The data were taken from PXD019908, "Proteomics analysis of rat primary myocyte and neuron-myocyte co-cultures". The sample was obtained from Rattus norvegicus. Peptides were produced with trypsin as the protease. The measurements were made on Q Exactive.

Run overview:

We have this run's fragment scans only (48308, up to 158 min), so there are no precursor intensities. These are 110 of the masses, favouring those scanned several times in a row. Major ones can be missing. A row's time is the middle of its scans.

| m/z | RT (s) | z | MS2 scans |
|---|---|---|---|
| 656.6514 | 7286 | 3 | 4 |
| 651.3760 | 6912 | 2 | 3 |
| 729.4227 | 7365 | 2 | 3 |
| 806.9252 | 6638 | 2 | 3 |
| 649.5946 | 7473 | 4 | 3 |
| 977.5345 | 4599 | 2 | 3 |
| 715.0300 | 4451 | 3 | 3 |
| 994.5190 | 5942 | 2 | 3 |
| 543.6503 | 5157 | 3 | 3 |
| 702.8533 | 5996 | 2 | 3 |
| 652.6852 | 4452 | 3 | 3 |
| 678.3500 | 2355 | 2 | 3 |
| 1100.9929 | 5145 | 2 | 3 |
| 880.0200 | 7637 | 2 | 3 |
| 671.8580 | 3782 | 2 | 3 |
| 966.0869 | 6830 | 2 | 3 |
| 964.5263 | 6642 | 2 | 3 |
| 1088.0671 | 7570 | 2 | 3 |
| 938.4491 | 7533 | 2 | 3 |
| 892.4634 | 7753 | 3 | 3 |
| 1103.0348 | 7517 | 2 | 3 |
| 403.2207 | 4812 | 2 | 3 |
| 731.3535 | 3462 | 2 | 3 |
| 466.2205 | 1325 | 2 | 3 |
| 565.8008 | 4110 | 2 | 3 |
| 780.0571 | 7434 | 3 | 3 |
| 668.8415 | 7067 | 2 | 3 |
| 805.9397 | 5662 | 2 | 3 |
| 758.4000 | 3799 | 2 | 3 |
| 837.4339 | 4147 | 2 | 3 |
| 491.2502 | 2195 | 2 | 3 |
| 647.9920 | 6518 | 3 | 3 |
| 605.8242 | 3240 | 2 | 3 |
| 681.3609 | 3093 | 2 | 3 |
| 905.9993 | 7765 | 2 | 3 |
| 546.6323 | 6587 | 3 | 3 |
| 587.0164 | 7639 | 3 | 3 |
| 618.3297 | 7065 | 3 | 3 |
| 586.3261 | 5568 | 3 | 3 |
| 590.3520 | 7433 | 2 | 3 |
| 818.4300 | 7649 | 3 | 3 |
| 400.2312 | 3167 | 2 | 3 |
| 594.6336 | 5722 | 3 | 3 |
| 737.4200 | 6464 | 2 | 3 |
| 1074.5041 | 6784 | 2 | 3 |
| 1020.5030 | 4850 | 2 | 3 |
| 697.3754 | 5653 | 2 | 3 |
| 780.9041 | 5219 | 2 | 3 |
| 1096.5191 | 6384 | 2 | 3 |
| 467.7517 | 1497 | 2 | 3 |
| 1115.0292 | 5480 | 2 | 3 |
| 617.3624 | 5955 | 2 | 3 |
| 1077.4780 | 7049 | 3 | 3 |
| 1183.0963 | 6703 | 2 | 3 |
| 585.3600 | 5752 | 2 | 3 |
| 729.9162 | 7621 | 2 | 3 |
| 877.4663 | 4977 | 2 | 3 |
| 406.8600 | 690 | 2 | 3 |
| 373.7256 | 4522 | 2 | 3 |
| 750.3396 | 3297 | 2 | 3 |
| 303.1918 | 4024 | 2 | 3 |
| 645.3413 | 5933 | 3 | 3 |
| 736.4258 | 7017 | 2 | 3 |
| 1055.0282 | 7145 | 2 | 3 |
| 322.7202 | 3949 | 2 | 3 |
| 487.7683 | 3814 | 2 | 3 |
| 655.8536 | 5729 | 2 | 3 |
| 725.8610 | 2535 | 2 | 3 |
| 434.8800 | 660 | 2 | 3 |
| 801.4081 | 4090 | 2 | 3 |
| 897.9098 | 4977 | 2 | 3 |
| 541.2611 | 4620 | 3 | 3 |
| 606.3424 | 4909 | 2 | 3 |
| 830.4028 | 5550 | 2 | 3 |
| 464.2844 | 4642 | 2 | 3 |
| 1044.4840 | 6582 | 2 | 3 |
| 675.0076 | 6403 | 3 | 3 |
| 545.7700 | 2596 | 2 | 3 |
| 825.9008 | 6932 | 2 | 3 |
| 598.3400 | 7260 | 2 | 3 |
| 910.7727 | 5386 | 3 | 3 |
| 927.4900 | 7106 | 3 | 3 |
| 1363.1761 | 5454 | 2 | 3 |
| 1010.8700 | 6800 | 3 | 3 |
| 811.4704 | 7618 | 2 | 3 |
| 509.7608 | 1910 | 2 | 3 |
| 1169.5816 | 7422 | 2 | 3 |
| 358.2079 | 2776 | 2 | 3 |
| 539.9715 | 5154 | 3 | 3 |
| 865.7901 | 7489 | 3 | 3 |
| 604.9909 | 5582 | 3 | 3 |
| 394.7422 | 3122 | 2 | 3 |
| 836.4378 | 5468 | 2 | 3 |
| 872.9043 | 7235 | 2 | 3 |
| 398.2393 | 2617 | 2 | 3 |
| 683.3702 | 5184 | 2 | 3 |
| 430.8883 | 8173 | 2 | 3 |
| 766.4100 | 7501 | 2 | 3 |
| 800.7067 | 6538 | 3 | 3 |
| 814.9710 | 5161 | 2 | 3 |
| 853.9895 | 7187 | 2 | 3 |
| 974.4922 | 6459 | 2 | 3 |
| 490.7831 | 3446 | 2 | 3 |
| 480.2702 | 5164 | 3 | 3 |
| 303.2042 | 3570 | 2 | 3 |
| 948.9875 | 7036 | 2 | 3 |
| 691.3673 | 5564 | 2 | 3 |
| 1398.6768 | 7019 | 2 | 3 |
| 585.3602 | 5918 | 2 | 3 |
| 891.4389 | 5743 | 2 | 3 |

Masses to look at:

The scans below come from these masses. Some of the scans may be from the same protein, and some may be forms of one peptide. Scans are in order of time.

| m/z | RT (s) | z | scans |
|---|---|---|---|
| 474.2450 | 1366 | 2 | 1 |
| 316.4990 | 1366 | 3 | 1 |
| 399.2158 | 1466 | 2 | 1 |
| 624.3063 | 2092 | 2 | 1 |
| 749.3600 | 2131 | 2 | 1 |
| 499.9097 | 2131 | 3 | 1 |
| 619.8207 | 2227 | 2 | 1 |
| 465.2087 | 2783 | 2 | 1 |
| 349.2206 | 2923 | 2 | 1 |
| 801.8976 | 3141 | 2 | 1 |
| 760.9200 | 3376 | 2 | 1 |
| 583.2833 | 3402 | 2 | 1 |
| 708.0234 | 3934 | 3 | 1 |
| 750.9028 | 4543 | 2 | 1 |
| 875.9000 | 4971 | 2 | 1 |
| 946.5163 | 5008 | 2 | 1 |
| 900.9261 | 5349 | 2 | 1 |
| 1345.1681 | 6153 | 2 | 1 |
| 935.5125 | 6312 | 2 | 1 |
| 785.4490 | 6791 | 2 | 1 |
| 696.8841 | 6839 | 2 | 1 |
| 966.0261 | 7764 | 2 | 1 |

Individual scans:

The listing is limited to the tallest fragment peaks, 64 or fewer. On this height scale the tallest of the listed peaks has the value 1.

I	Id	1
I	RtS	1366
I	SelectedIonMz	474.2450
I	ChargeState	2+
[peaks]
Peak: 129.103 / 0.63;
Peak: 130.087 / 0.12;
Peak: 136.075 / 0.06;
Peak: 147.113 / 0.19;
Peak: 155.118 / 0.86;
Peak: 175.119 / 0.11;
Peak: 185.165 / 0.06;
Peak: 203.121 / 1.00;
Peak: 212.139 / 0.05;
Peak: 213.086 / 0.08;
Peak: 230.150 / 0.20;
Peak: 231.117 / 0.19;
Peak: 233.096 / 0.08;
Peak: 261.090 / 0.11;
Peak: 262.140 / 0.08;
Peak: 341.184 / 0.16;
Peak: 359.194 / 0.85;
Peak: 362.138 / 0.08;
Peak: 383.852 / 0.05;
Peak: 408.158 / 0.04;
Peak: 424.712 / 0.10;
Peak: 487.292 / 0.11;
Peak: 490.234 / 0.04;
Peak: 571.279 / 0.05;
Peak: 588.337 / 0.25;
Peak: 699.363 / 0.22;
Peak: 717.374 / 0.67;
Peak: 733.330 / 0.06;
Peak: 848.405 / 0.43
Ions assigned: 129.10 (y1-H2O) | 130.09 (y1-NH3) | 147.11 (y1) | 203.12 (a2) | 212.14 (internal TK-H2O) | 213.09 (internal PD) | 230.15 (internal TK) | 231.12 (b2) | 233.10 (internal ME-CO) | 261.09 (internal ME) | 262.14 (y2) | 341.18 (y3-H2O) | 359.19 (y3) | 362.14 (internal MET) | 424.71 (y7²⁺) | 487.29 (y4) | 490.23 (internal METK) | 588.34 (y5) | 699.36 (y6-H2O) | 717.37 (y6)
Interpretation: VMETKPDK (confidence 0.99)

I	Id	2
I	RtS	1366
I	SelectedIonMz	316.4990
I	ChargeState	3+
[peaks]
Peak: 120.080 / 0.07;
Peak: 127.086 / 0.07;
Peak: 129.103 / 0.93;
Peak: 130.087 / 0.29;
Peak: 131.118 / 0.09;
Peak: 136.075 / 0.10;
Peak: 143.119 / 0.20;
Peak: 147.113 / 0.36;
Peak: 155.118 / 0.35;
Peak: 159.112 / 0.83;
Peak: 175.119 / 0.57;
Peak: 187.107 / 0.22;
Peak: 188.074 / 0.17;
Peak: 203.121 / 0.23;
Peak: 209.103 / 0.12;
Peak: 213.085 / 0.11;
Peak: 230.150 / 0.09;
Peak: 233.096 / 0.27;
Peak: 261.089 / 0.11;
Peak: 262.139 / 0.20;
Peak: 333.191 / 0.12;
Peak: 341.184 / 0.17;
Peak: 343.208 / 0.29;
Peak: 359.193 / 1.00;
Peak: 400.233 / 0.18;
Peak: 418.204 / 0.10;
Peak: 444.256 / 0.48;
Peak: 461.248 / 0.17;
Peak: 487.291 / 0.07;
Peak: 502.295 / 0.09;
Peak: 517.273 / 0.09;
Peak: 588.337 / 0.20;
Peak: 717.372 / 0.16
The same neutral mass as scan 1, in a different charge state and at about the same time. The peaks in common include scan 1's y1, y2, y3, y4, y5 and y6.
Ions assigned: 129.10 (y1-H2O) | 130.09 (y1-NH3) | 147.11 (y1) | 203.12 (a2) | 262.14 (y2) | 341.18 (y3-H2O) | 359.19 (y3) | 487.29 (y4) | 588.34 (y5) | 717.37 (y6)
Interpretation: VMETKPDK (confidence 0.99)

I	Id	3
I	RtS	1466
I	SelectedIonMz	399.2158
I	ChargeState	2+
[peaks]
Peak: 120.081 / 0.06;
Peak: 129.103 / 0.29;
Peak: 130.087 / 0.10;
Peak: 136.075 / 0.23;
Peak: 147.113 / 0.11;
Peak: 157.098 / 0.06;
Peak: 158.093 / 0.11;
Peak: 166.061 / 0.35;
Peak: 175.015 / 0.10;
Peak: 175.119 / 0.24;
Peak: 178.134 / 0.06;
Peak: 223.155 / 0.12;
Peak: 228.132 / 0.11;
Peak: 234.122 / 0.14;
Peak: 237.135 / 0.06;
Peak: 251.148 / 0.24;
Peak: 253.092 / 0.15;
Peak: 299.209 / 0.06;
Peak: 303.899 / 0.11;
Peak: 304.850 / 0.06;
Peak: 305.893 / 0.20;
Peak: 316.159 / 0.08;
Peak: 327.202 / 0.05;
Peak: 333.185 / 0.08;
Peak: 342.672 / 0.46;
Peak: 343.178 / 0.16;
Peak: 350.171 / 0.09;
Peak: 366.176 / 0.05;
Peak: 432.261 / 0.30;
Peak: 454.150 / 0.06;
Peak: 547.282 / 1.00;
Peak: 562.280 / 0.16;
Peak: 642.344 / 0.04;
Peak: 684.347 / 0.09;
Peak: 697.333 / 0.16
Ions assigned: 129.10 (internal VG-CO) | 157.10 (internal VG) | 158.09 (y1-NH3) | 175.12 (y1) | 223.16 (a2) | 251.15 (b2) | 253.09 (internal HD) | 342.67 (y6²⁺) | 366.18 (b3) | 432.26 (y4) | 547.28 (y5) | 684.35 (y6)
Interpretation: LHDTVGR (confidence 0.65); or something else (confidence 0.35)

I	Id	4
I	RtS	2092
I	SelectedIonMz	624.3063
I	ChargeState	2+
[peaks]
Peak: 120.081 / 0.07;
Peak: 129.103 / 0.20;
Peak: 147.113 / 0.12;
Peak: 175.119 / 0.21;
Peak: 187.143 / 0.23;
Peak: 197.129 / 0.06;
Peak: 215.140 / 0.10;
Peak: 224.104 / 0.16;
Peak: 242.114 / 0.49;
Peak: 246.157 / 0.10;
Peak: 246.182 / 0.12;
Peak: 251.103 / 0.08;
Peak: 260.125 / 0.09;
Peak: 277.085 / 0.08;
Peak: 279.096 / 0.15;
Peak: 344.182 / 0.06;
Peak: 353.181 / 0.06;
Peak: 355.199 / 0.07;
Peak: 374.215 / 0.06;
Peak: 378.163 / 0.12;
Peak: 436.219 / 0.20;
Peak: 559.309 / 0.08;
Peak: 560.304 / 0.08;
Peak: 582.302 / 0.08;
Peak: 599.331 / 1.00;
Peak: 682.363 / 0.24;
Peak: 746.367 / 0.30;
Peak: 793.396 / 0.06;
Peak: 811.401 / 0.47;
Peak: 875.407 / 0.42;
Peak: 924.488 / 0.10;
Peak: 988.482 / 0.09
Ions assigned: 175.12 (y1) | 187.14 (internal TI-CO) | 197.13 (internal TI-H2O) | 215.14 (internal TI) | 242.11 (b3-H2O) | 246.16 (y2) | 260.13 (b3) | 277.09 (internal EM(ox)) | 344.18 (internal TIE) | 355.20 (b4-H2O) | 374.22 (y3) | 582.30 (y5-NH3) | 599.33 (y5) | 682.36 (y6-CH4SO) | 746.37 (y6) | 875.41 (y7) | 924.49 (y8-CH4SO) | 988.48 (y8)
Interpretation: ASTIEM(ox)PQQAR (confidence 0.99)

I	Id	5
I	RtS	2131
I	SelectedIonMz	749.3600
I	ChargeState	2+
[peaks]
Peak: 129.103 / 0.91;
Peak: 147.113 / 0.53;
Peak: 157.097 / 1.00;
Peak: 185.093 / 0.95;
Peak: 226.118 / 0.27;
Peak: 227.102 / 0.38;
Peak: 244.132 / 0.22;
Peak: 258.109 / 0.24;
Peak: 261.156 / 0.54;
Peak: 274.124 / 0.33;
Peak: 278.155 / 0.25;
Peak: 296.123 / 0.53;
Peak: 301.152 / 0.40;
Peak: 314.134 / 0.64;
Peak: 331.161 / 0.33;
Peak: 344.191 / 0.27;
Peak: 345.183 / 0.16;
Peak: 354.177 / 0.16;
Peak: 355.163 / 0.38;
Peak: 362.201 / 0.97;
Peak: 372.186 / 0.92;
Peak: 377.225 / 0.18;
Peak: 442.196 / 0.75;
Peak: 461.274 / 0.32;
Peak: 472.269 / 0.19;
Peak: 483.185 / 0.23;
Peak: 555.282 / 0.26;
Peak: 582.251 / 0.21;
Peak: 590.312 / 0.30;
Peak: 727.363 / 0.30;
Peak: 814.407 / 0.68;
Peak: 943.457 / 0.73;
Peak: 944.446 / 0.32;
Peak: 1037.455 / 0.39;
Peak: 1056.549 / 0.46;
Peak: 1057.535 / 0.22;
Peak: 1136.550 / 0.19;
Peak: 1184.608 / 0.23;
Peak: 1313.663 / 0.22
Ions assigned: 129.10 (y1-H2O) | 147.11 (y1) | 157.10 (a2) | 185.09 (b2) | 227.10 (internal PE) | 244.13 (y2-NH3) | 258.11 (internal EQ) | 261.16 (y2) | 296.12 (b3-H2O) | 314.13 (b3) | 344.19 (y3-H2O) | 345.18 (y3-NH3) | 355.16 (internal PEQ) | 362.20 (y3) | 442.20 (b4) | 461.27 (y4) | 483.19 (internal ESHE) | 555.28 (b5) | 590.31 (y5) | 727.36 (y6) | 814.41 (y7) | 943.46 (y8) | 1037.46 (b9) | 1056.55 (y9) | 1184.61 (y10)
Interpretation: SPEQIESHEVTNK (confidence 0.99)

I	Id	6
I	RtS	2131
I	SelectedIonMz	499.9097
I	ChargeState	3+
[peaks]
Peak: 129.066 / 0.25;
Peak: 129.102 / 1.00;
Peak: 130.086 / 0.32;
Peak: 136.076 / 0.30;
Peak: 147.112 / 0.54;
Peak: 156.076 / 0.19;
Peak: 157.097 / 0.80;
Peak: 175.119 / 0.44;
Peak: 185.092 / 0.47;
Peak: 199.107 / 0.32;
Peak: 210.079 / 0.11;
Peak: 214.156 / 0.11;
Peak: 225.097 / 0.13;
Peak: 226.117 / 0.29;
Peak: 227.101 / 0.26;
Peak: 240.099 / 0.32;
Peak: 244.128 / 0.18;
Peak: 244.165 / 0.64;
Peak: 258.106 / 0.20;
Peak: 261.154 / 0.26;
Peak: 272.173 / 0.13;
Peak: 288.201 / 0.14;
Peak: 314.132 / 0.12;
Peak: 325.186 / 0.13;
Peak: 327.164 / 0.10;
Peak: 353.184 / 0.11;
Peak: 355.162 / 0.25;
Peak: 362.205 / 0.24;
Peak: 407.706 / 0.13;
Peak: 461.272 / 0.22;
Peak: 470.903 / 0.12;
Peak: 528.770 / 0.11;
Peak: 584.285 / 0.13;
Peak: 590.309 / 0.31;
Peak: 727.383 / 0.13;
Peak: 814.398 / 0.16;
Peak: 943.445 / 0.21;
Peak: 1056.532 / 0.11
Same neutral mass as scan 5, at another charge and at about the same time. Shared peaks include that scan's y1, y2, y3, y4, y5, y7, y8 and y9.
Ions assigned: 129.10 (y1-H2O) | 130.09 (y1-NH3) | 147.11 (y1) | 157.10 (a2) | 185.09 (b2) | 199.11 (internal PE-CO) | 225.10 (internal SH) | 227.10 (internal PE) | 240.10 (internal EQ-H2O) | 244.13 (y2-NH3) | 258.11 (internal EQ) | 261.15 (y2) | 314.13 (b3) | 355.16 (internal PEQ) | 362.21 (y3) | 407.71 (y7²⁺) | 461.27 (y4) | 528.77 (y9²⁺) | 584.29 (y10-NH3²⁺) | 590.31 (y5) | 727.38 (y6) | 814.40 (y7) | 943.45 (y8) | 1056.53 (y9)
Interpretation: SPEQIESHEVTNK (confidence 0.99)

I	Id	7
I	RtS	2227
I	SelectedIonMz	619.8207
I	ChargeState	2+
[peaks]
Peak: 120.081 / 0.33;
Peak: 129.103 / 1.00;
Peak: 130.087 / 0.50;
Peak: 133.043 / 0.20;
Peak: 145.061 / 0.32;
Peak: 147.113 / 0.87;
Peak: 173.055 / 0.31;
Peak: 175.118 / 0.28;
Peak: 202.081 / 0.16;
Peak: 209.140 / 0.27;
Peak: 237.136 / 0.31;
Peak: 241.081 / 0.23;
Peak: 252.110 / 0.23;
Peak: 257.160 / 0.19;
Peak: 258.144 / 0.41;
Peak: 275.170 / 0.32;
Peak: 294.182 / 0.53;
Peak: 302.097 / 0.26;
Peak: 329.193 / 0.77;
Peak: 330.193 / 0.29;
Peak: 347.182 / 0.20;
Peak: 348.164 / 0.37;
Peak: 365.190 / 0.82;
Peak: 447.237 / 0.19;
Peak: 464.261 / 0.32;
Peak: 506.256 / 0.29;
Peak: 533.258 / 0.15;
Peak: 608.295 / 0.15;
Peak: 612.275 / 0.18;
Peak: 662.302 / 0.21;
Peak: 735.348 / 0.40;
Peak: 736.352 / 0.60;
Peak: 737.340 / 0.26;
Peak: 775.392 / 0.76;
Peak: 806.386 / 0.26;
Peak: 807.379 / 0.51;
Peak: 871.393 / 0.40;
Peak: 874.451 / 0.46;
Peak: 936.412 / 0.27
Ions assigned: 129.10 (y1-H2O) | 130.09 (y1-NH3) | 147.11 (y1) | 209.14 (internal HV-CO) | 237.14 (internal HV) | 252.11 (internal NH) | 257.16 (y2-H2O) | 258.14 (y2-NH3) | 275.17 (y2) | 347.18 (b3-H2O) | 348.16 (b3-NH3) | 365.19 (b3) | 447.24 (b4-NH3) | 464.26 (b4) | 506.26 (y8²⁺) | 533.26 (y4) | 662.30 (y5) | 775.39 (y6) | 874.45 (y7)
Interpretation: LNHVLEEEQK (confidence 0.99)

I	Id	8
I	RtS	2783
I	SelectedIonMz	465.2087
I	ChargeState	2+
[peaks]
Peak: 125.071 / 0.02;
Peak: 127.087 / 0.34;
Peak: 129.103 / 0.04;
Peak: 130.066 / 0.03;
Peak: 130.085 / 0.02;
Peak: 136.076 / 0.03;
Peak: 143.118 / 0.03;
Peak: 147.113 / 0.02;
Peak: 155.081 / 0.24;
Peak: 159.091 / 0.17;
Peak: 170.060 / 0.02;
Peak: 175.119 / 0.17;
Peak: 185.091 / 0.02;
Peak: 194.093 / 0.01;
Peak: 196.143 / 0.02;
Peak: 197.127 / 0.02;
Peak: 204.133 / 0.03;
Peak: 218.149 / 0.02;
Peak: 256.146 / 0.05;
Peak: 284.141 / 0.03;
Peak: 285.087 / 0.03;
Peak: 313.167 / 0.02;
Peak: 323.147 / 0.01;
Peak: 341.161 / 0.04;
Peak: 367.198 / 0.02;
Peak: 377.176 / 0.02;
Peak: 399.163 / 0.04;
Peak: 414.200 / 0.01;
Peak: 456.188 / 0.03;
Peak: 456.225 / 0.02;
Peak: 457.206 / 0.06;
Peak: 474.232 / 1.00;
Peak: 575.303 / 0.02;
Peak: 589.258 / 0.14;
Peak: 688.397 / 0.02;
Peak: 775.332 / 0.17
Ions assigned: 127.09 (a2) | 155.08 (b2) | 159.09 (W immonium) | 175.12 (y1) | 185.09 (internal PS) | 256.15 (internal PW-CO) | 284.14 (internal PW) | 313.17 (a3) | 323.15 (b3-H2O) | 341.16 (b3) | 377.18 (y3) | 399.16 (internal PWD) | 456.19 (b4) | 456.23 (y4-H2O) | 457.21 (y4-NH3) | 474.23 (y4) | 589.26 (y5) | 775.33 (y6)
Interpretation: GPWDPSDR (confidence 0.99)

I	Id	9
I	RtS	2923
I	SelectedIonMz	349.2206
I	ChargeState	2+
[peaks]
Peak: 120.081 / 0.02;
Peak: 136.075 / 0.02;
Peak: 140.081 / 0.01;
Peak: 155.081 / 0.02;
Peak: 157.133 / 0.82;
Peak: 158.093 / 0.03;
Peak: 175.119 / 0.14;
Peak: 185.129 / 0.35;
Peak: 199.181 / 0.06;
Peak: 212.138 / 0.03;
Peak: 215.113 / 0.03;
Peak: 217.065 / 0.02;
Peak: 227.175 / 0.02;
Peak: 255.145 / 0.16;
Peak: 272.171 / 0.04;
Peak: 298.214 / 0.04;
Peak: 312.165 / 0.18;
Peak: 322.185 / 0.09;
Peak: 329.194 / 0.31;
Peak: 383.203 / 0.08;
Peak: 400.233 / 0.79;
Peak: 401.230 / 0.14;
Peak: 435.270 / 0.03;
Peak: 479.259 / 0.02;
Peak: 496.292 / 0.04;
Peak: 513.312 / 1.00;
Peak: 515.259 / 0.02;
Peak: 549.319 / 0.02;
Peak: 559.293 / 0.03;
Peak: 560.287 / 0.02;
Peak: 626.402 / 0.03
Ions assigned: 155.08 (internal GP) | 157.13 (a2) | 158.09 (y1-NH3) | 175.12 (y1) | 185.13 (b2) | 199.18 (internal LL-CO) | 227.18 (internal LL) | 255.15 (y2-NH3) | 272.17 (y2) | 298.21 (b3) | 312.17 (y3-NH3) | 329.19 (y3) | 383.20 (y4-NH3) | 400.23 (y4) | 496.29 (y5-NH3) | 513.31 (y5) | 626.40 (y6)
Interpretation: ALLAGPR (confidence 0.99)

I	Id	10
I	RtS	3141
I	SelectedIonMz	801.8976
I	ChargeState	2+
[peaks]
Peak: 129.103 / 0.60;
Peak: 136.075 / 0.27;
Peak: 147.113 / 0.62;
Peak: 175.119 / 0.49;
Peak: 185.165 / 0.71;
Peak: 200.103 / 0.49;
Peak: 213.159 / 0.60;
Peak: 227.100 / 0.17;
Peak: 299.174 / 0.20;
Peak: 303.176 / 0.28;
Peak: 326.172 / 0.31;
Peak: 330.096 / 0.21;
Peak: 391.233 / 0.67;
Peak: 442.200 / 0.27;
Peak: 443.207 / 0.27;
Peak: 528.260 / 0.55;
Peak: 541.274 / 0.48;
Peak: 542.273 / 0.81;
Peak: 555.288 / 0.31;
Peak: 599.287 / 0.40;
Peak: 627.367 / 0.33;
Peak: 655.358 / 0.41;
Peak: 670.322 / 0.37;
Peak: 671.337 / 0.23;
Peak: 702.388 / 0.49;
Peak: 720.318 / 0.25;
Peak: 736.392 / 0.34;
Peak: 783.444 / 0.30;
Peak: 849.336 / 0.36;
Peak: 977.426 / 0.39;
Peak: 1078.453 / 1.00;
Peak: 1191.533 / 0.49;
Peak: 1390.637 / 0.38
Ions assigned: 175.12 (y1) | 185.17 (a2) | 200.10 (internal AQ) | 213.16 (b2) | 303.18 (y2) | 542.27 (y4-H2O) | 720.32 (y5) | 849.34 (y6) | 1078.45 (y8) | 1191.53 (y9) | 1390.64 (y11)
Interpretation: LVAQLTQEC(cam)QEQR (confidence 0.99)

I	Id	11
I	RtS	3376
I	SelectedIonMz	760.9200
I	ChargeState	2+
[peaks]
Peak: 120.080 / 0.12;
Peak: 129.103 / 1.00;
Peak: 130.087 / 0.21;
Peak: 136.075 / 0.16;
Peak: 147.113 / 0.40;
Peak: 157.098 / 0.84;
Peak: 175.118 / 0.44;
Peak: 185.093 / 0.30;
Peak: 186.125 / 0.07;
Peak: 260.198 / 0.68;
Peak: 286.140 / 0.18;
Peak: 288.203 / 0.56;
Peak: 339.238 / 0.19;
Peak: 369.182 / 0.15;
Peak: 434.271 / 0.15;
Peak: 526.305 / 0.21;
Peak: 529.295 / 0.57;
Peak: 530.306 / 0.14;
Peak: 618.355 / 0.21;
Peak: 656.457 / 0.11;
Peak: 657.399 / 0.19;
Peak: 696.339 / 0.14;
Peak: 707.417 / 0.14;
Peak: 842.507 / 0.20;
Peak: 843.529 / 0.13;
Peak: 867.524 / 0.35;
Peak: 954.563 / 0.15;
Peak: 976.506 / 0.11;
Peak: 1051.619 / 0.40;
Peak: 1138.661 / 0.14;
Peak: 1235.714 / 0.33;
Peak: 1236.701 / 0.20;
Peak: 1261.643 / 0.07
Ions assigned: 129.10 (a2) | 130.09 (y1-NH3) | 147.11 (y1) | 157.10 (b2) | 185.09 (internal PS) | 260.20 (y2) | 286.14 (b3) | 339.24 (internal PIK) | 434.27 (y8²⁺) | 526.31 (y10²⁺) | 529.30 (y5) | 618.36 (y12²⁺) | 657.40 (y6) | 867.52 (y8) | 954.56 (y9) | 1051.62 (y10) | 1138.66 (y11) | 1235.71 (y12) | 1261.64 (b13)
Interpretation: GVEPSPSPIKPGDIK (confidence 0.99)

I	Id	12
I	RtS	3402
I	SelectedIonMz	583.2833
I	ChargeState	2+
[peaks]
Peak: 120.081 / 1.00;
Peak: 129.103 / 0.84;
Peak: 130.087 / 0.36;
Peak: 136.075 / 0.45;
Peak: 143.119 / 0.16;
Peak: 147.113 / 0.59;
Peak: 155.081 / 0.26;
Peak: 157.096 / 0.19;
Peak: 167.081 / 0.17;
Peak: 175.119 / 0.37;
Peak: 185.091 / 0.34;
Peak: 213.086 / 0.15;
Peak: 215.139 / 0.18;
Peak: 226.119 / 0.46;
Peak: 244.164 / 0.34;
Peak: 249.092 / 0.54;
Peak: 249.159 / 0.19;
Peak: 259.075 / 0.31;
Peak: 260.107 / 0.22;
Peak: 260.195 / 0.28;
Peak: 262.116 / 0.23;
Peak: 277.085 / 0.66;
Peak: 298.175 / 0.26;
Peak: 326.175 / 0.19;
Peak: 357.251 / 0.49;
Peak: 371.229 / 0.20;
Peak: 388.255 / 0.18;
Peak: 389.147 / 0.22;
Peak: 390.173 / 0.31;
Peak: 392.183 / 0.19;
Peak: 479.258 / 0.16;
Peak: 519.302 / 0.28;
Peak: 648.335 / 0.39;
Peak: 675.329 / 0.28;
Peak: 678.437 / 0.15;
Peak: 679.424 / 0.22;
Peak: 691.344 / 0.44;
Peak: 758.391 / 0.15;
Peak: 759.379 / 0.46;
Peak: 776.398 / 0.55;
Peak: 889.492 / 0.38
Ions assigned: 129.10 (y1-H2O) | 130.09 (y1-NH3) | 147.11 (y1) | 213.09 (b2-CH4SO) | 249.09 (a2) | 259.08 (b2-H2O) | 260.11 (internal MQ) | 260.20 (y2) | 277.09 (b2) | 371.23 (y3-NH3) | 388.26 (y3) | 389.15 (internal QEM) | 390.17 (b3) | 519.30 (y4) | 648.34 (y5) | 758.39 (y6-H2O) | 759.38 (y6-NH3) | 776.40 (y6) | 889.49 (y7)
Interpretation: M(ox)ELQEMQLK (confidence 0.50); or M(ox)EIQEMQLK (confidence 0.50)

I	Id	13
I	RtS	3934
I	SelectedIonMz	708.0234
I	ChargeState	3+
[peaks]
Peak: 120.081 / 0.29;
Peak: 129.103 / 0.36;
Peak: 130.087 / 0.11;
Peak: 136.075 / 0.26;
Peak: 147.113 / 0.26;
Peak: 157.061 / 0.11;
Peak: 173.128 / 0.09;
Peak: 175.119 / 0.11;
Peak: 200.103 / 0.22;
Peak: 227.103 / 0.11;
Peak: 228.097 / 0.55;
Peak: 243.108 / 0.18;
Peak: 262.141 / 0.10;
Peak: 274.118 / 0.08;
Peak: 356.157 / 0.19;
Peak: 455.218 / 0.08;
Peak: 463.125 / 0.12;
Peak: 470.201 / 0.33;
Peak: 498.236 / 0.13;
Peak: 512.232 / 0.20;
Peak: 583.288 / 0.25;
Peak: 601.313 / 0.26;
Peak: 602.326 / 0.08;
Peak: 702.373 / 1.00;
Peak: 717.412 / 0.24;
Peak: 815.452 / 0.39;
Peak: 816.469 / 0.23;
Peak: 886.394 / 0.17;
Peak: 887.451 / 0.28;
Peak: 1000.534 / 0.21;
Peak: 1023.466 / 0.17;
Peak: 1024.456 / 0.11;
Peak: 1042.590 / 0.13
Ions assigned: 120.08 (F immonium) | 129.10 (y1-H2O) | 130.09 (y1-NH3) | 147.11 (y1) | 227.10 (internal EP) | 262.14 (y2) | 274.12 (b3-H2O) | 455.22 (internal PEID) | 512.23 (b9²⁺) | 601.31 (y5) | 702.37 (y6) | 887.45 (y8) | 1000.53 (y9) | 1023.47 (b9)
Interpretation: GSFEPRPDHVLGQTPEIDK (confidence 0.90)

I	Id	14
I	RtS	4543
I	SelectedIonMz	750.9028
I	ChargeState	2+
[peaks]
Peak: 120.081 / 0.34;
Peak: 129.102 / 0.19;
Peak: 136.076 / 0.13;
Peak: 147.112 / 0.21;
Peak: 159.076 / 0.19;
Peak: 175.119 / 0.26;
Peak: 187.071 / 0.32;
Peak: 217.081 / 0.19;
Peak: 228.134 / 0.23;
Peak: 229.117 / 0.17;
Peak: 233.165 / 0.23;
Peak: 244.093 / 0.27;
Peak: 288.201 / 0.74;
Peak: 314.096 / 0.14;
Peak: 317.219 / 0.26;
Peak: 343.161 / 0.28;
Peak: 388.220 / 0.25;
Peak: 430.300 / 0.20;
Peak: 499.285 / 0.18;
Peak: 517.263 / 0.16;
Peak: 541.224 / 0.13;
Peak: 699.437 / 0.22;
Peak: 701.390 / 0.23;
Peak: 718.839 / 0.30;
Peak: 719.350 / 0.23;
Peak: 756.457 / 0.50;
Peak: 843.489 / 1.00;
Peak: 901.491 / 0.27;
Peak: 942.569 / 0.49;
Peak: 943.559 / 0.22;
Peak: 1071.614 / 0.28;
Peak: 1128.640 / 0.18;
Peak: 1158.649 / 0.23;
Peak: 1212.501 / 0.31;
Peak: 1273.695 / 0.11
Ions assigned: 129.10 (y1-H2O) | 147.11 (y1) | 217.08 (internal SE) | 228.13 (b3) | 229.12 (internal LD) | 317.22 (y3) | 343.16 (b4) | 430.30 (y4) | 541.22 (b6-H2O) | 699.44 (y7) | 756.46 (y8) | 843.49 (y9) | 942.57 (y10) | 1071.61 (y11) | 1158.65 (y12)
Interpretation: GGLDSEVSGPTALGIK (confidence 0.90)
Probable co-eluting peptide: DAGEGGLSLAIEGPSK [z=2] - 187.07 (b2) | 244.09 (b3) | 388.22 (y4) | 517.26 (y5) | 901.49 (y9)

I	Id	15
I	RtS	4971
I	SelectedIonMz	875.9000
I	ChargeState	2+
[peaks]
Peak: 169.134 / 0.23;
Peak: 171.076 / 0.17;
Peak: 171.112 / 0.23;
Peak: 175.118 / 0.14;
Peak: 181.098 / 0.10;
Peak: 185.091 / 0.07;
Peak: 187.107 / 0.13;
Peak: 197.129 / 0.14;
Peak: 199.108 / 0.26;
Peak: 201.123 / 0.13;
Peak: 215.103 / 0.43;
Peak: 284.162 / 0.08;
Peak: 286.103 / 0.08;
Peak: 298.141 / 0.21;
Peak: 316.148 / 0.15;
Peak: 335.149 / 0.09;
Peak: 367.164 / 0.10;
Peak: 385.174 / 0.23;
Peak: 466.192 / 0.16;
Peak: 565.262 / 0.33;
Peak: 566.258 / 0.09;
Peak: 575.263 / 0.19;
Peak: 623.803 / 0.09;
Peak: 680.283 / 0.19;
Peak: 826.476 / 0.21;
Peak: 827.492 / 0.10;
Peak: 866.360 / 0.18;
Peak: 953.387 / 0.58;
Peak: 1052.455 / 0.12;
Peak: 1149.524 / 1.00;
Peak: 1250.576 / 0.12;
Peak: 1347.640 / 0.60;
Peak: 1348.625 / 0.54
Ions assigned: 169.13 (internal PV-CO) | 171.11 (internal PT-CO) | 175.12 (y1) | 181.10 (internal PT-H2O) | 185.09 (internal SP) | 187.11 (a2) | 197.13 (internal PV) | 199.11 (internal PT) | 215.10 (b2) | 284.16 (internal PVS) | 298.14 (b3-H2O) | 316.15 (b3) | 335.15 (y2) | 385.17 (b4-H2O) | 466.19 (y3) | 565.26 (y4) | 566.26 (y9-H2O²⁺) | 575.26 (y9²⁺) | 680.28 (y5) | 866.36 (y6) | 953.39 (y7) | 1052.46 (y8) | 1149.52 (y9) | 1250.58 (y10) | 1347.64 (y11)
Interpretation: VDTSPTPVSWDVMC(cam)R as its M+1 isotope (confidence 0.99)

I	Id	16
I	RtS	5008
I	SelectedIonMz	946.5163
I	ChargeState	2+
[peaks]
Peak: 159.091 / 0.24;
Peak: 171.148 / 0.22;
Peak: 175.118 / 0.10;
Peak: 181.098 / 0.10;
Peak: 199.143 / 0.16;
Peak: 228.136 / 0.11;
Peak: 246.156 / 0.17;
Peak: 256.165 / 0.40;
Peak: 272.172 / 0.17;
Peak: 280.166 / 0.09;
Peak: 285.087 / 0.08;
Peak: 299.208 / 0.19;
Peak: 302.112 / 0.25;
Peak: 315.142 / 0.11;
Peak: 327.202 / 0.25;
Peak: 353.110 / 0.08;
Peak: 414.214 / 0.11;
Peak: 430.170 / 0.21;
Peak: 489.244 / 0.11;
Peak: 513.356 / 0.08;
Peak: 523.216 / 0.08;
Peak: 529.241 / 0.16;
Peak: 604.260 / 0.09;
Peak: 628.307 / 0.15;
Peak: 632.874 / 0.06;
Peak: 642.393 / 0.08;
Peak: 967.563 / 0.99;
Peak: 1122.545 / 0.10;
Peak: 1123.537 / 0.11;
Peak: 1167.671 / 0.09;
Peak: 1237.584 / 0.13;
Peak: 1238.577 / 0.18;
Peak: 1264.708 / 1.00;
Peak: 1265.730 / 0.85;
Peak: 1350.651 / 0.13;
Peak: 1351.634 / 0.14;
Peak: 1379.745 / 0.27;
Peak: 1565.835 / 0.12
Ions assigned: 159.09 (W immonium) | 171.15 (a2) | 175.12 (y1) | 199.14 (b2) | 228.14 (internal VGA) | 256.17 (b3) | 272.17 (y2) | 299.21 (a4) | 302.11 (internal WD) | 315.14 (internal GAW) | 327.20 (b4) | 414.21 (internal VGAW) | 430.17 (internal GAWD) | 513.36 (y4) | 628.31 (b6) | 632.87 (y11²⁺) | 642.39 (y5) | 967.56 (y8) | 1167.67 (y10) | 1264.71 (y11) | 1379.75 (y12) | 1565.84 (y13)
Interpretation: VVGAWDPTVPVEEIKPR (confidence 0.99)

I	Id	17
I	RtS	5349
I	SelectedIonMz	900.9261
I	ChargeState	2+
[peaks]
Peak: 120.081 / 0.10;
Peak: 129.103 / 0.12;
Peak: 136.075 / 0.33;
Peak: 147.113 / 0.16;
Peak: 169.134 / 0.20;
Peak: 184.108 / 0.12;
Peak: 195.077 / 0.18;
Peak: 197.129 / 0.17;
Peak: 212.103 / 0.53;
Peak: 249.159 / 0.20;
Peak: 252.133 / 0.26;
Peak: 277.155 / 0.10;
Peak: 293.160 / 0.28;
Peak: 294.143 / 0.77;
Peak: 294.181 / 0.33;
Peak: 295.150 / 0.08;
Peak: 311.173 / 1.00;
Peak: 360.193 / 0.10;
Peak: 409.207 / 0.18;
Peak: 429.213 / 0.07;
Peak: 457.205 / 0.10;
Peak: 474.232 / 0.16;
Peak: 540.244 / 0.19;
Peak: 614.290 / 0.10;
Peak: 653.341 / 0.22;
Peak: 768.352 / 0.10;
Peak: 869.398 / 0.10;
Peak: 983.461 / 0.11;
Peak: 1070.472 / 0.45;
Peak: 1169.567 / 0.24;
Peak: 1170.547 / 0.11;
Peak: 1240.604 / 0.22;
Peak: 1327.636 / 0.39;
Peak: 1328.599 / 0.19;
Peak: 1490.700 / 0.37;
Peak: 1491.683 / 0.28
Ions assigned: 120.08 (F immonium) | 129.10 (y1-H2O) | 136.08 (Y immonium) | 147.11 (y1) | 169.13 (internal PV-CO) | 184.11 (a2) | 195.08 (b2-NH3) | 197.13 (internal PV) | 212.10 (b2) | 277.16 (y2-NH3) | 293.16 (b3-H2O) | 294.14 (b3-NH3) | 294.18 (y2) | 311.17 (b3) | 360.19 (internal PVY) | 409.21 (y3) | 457.21 (b4-NH3) | 474.23 (b4) | 540.24 (y4) | 614.29 (b6-H2O) | 653.34 (y5) | 768.35 (y6) | 869.40 (y7) | 983.46 (y8) | 1070.47 (y9) | 1169.57 (y10) | 1240.60 (y11) | 1327.64 (y12) | 1490.70 (y13)
Interpretation: NPVYSAVSNTDLMDFK (confidence 0.99)

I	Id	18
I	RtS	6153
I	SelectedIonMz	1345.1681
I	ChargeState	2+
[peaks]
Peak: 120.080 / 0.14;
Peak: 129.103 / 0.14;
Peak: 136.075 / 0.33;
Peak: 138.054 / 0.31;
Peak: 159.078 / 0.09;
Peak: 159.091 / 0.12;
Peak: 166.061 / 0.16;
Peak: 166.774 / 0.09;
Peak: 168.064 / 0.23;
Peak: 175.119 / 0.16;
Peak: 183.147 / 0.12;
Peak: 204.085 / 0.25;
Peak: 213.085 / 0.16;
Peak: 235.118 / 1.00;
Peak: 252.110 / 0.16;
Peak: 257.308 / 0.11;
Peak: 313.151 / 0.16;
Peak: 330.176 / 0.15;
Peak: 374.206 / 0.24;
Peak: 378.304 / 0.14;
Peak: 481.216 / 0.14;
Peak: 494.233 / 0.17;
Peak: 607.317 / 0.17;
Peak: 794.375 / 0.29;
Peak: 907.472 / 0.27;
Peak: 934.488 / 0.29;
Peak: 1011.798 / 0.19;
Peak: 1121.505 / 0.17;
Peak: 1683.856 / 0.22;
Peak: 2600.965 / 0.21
Ions assigned: no ion series assigned
Interpretation: no peptide assigned

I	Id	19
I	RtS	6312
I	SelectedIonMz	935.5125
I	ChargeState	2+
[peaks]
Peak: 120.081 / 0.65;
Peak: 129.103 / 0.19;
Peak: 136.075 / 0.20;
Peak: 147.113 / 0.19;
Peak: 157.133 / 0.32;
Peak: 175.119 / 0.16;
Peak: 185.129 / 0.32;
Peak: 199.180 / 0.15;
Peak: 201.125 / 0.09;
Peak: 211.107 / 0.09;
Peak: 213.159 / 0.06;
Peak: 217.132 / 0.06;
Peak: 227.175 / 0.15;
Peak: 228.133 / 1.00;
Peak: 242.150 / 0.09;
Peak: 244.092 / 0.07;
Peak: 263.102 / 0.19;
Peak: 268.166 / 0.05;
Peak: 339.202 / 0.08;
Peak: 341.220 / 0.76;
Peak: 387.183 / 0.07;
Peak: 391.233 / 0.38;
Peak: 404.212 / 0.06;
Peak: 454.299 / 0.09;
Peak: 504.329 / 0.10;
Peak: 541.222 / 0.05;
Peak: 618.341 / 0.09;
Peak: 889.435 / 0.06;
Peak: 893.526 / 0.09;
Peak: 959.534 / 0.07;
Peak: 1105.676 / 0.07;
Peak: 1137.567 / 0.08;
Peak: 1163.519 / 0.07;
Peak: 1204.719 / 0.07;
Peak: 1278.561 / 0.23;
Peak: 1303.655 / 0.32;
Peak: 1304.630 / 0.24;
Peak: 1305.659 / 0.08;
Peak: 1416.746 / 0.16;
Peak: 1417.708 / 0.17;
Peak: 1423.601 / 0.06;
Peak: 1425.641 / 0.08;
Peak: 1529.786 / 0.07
Ions assigned: 129.10 (y1-H2O) | 147.11 (y1) | 211.11 (b2-NH3) | 228.13 (b2) | 341.22 (b3) | 387.18 (y3-NH3) | 404.21 (y3) | 454.30 (b4) | 618.34 (y5) | 959.53 (y8) | 1303.66 (y12) | 1416.75 (y13) | 1529.79 (y14)
Interpretation: VQLLLN(deam)GGDVLETLQEK (confidence 0.90)

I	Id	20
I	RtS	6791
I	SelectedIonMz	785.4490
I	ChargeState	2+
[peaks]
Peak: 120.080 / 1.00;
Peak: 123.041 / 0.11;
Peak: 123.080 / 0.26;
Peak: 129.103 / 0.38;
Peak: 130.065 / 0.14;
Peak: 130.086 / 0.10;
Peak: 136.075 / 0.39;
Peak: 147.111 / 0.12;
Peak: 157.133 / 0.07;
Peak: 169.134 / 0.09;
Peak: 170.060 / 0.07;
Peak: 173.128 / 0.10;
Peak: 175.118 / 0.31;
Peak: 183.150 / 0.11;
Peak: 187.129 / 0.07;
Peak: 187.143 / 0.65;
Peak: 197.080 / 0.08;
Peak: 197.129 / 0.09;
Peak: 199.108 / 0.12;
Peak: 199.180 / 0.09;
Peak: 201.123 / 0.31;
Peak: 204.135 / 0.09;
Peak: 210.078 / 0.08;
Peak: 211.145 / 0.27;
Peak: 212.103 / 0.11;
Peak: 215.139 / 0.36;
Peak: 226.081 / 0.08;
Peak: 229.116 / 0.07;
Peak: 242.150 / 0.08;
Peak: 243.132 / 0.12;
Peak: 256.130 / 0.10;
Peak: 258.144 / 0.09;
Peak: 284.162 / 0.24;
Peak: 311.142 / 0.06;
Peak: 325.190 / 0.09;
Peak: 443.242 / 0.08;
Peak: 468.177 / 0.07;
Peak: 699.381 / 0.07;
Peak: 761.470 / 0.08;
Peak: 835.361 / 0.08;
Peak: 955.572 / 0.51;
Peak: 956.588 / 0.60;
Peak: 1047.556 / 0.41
Ions assigned: no ion series assigned
Interpretation: no peptide assigned

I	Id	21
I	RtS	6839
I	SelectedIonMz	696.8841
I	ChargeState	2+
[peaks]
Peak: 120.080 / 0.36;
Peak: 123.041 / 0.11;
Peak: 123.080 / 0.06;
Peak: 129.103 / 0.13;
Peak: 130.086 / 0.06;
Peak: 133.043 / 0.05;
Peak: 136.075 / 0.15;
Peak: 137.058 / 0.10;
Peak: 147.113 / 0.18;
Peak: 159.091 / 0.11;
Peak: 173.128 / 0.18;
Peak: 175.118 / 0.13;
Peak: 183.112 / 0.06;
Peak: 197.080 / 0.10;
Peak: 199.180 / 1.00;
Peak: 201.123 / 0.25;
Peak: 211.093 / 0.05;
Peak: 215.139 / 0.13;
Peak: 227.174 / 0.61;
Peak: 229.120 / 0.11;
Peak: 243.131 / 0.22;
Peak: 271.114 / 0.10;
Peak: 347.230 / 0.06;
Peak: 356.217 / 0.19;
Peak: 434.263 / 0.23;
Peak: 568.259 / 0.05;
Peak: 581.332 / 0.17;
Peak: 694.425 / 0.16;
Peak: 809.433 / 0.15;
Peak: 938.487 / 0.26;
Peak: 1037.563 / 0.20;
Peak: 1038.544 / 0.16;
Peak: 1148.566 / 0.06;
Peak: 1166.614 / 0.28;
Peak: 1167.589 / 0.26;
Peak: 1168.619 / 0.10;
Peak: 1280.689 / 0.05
Ions assigned: 120.08 (F immonium) | 129.10 (y1-H2O) | 130.09 (y1-NH3) | 147.11 (y1) | 173.13 (internal SL-CO) | 183.11 (internal SL-H2O) | 199.18 (a2) | 201.12 (internal SL) | 227.17 (b2) | 229.12 (internal EV) | 347.23 (y3) | 356.22 (b3) | 434.26 (y4) | 581.33 (y5) | 694.43 (y6) | 809.43 (y7) | 938.49 (y8) | 1037.56 (y9) | 1148.57 (y10-H2O) | 1166.61 (y10)
Interpretation: ILEVEDLFSSLK (confidence 0.99)

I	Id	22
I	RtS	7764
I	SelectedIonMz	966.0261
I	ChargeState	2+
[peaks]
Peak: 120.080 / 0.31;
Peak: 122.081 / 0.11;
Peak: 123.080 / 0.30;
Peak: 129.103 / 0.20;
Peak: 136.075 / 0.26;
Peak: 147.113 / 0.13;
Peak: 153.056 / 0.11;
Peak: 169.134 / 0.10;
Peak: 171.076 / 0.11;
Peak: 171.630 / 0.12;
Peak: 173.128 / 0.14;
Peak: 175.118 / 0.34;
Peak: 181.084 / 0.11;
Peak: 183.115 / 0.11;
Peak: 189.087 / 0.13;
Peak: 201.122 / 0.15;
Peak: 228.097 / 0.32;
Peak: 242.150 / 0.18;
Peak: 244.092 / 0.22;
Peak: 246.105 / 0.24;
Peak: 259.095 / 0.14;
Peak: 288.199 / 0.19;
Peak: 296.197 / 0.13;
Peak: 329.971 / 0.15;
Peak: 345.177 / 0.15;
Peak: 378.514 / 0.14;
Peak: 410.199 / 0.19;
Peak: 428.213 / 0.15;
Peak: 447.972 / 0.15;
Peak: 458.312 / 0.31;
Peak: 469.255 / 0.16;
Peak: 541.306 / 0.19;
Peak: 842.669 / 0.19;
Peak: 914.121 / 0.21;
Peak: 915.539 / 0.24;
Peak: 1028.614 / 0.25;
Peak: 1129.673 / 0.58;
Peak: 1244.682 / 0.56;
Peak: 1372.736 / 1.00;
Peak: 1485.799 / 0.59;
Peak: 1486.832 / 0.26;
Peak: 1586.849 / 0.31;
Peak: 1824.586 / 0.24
Ions assigned: 171.08 (b2-H2O) | 173.13 (internal VT-CO) | 175.12 (y1) | 189.09 (b2) | 201.12 (internal VT) | 228.10 (b3-H2O) | 242.15 (internal IQ) | 244.09 (internal QD) | 246.11 (b3) | 288.20 (y2) | 345.18 (b4) | 428.21 (b5-H2O) | 458.31 (y4) | 541.31 (b6-H2O) | 915.54 (y8) | 1028.61 (y9) | 1129.67 (y10) | 1244.68 (y11) | 1372.74 (y12) | 1485.80 (y13) | 1586.85 (y14)
Interpretation: STGVTIQDTLNTLEGILR (confidence 0.99)

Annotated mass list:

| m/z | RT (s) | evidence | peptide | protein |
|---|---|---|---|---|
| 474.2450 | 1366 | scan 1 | VMETKPDK | Ufd1 |
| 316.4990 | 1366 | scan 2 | VMETKPDK | Ufd1 |
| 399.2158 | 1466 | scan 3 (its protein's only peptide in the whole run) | LHDTVGR (uncertain) | Pygb, if the peptide is right (rests on one peptide) |
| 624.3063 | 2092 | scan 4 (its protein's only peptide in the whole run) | ASTIEM(ox)PQQAR | Pln (rests on one peptide) |
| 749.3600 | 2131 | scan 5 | SPEQIESHEVTNK | Lrrfip1 |
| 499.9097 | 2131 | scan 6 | SPEQIESHEVTNK | Lrrfip1 |
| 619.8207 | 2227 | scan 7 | LNHVLEEEQK | Coq9 |
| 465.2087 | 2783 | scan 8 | GPWDPSDR | Nppa |
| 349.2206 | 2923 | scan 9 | ALLAGPR | Nppa |
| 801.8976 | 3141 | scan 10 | LVAQLTQEC(cam)QEQR | Plcb3 |
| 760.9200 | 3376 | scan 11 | GVEPSPSPIKPGDIK | Ufd1 |
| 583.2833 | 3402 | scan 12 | M(ox)ELQEMQLK (I or L uncertain) | Tpm4 (or a close relative) |
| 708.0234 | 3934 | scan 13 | GSFEPRPDHVLGQTPEIDK | Lrrfip1 |
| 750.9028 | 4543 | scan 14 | GGLDSEVSGPTALGIK | Lrrfip1 |
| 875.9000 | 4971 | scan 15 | VDTSPTPVSWDVMC(cam)R as its M+1 isotope | Ndufb8 |
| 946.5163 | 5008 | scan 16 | VVGAWDPTVPVEEIKPR | Gpx7 |
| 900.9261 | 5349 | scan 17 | NPVYSAVSNTDLMDFK | Nppa |
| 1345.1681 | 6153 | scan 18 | unlabelled | - |
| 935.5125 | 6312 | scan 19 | VQLLLN(deam)GGDVLETLQEK | Gclc |
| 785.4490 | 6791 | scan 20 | unlabelled | - |
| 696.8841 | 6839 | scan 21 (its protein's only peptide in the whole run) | ILEVEDLFSSLK | Pals1 (rests on one peptide) |
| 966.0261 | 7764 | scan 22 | STGVTIQDTLNTLEGILR | Lamc2 |

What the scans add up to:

- Scans 1, 2 and 11: 2 peptides of Ubiquitin recognition factor in ER-associated degradation protein 1 (Ufd1, Q9ES53). These scans cover residues 171-178 and 241-255 of its 307 residues.
- Scans 5, 6, 13 and 14: 3 peptides of Leucine-rich repeat flightless-interacting protein 1 (Lrrfip1, Q66HF9). These scans cover residues 328-340, 356-371 and 392-410 of its 738 residues.
- Scans 8, 9 and 17: 3 peptides of Natriuretic peptides A (Nppa, P01161). These scans cover residues 25-40, 99-106 and 116-122 of its 152 residues.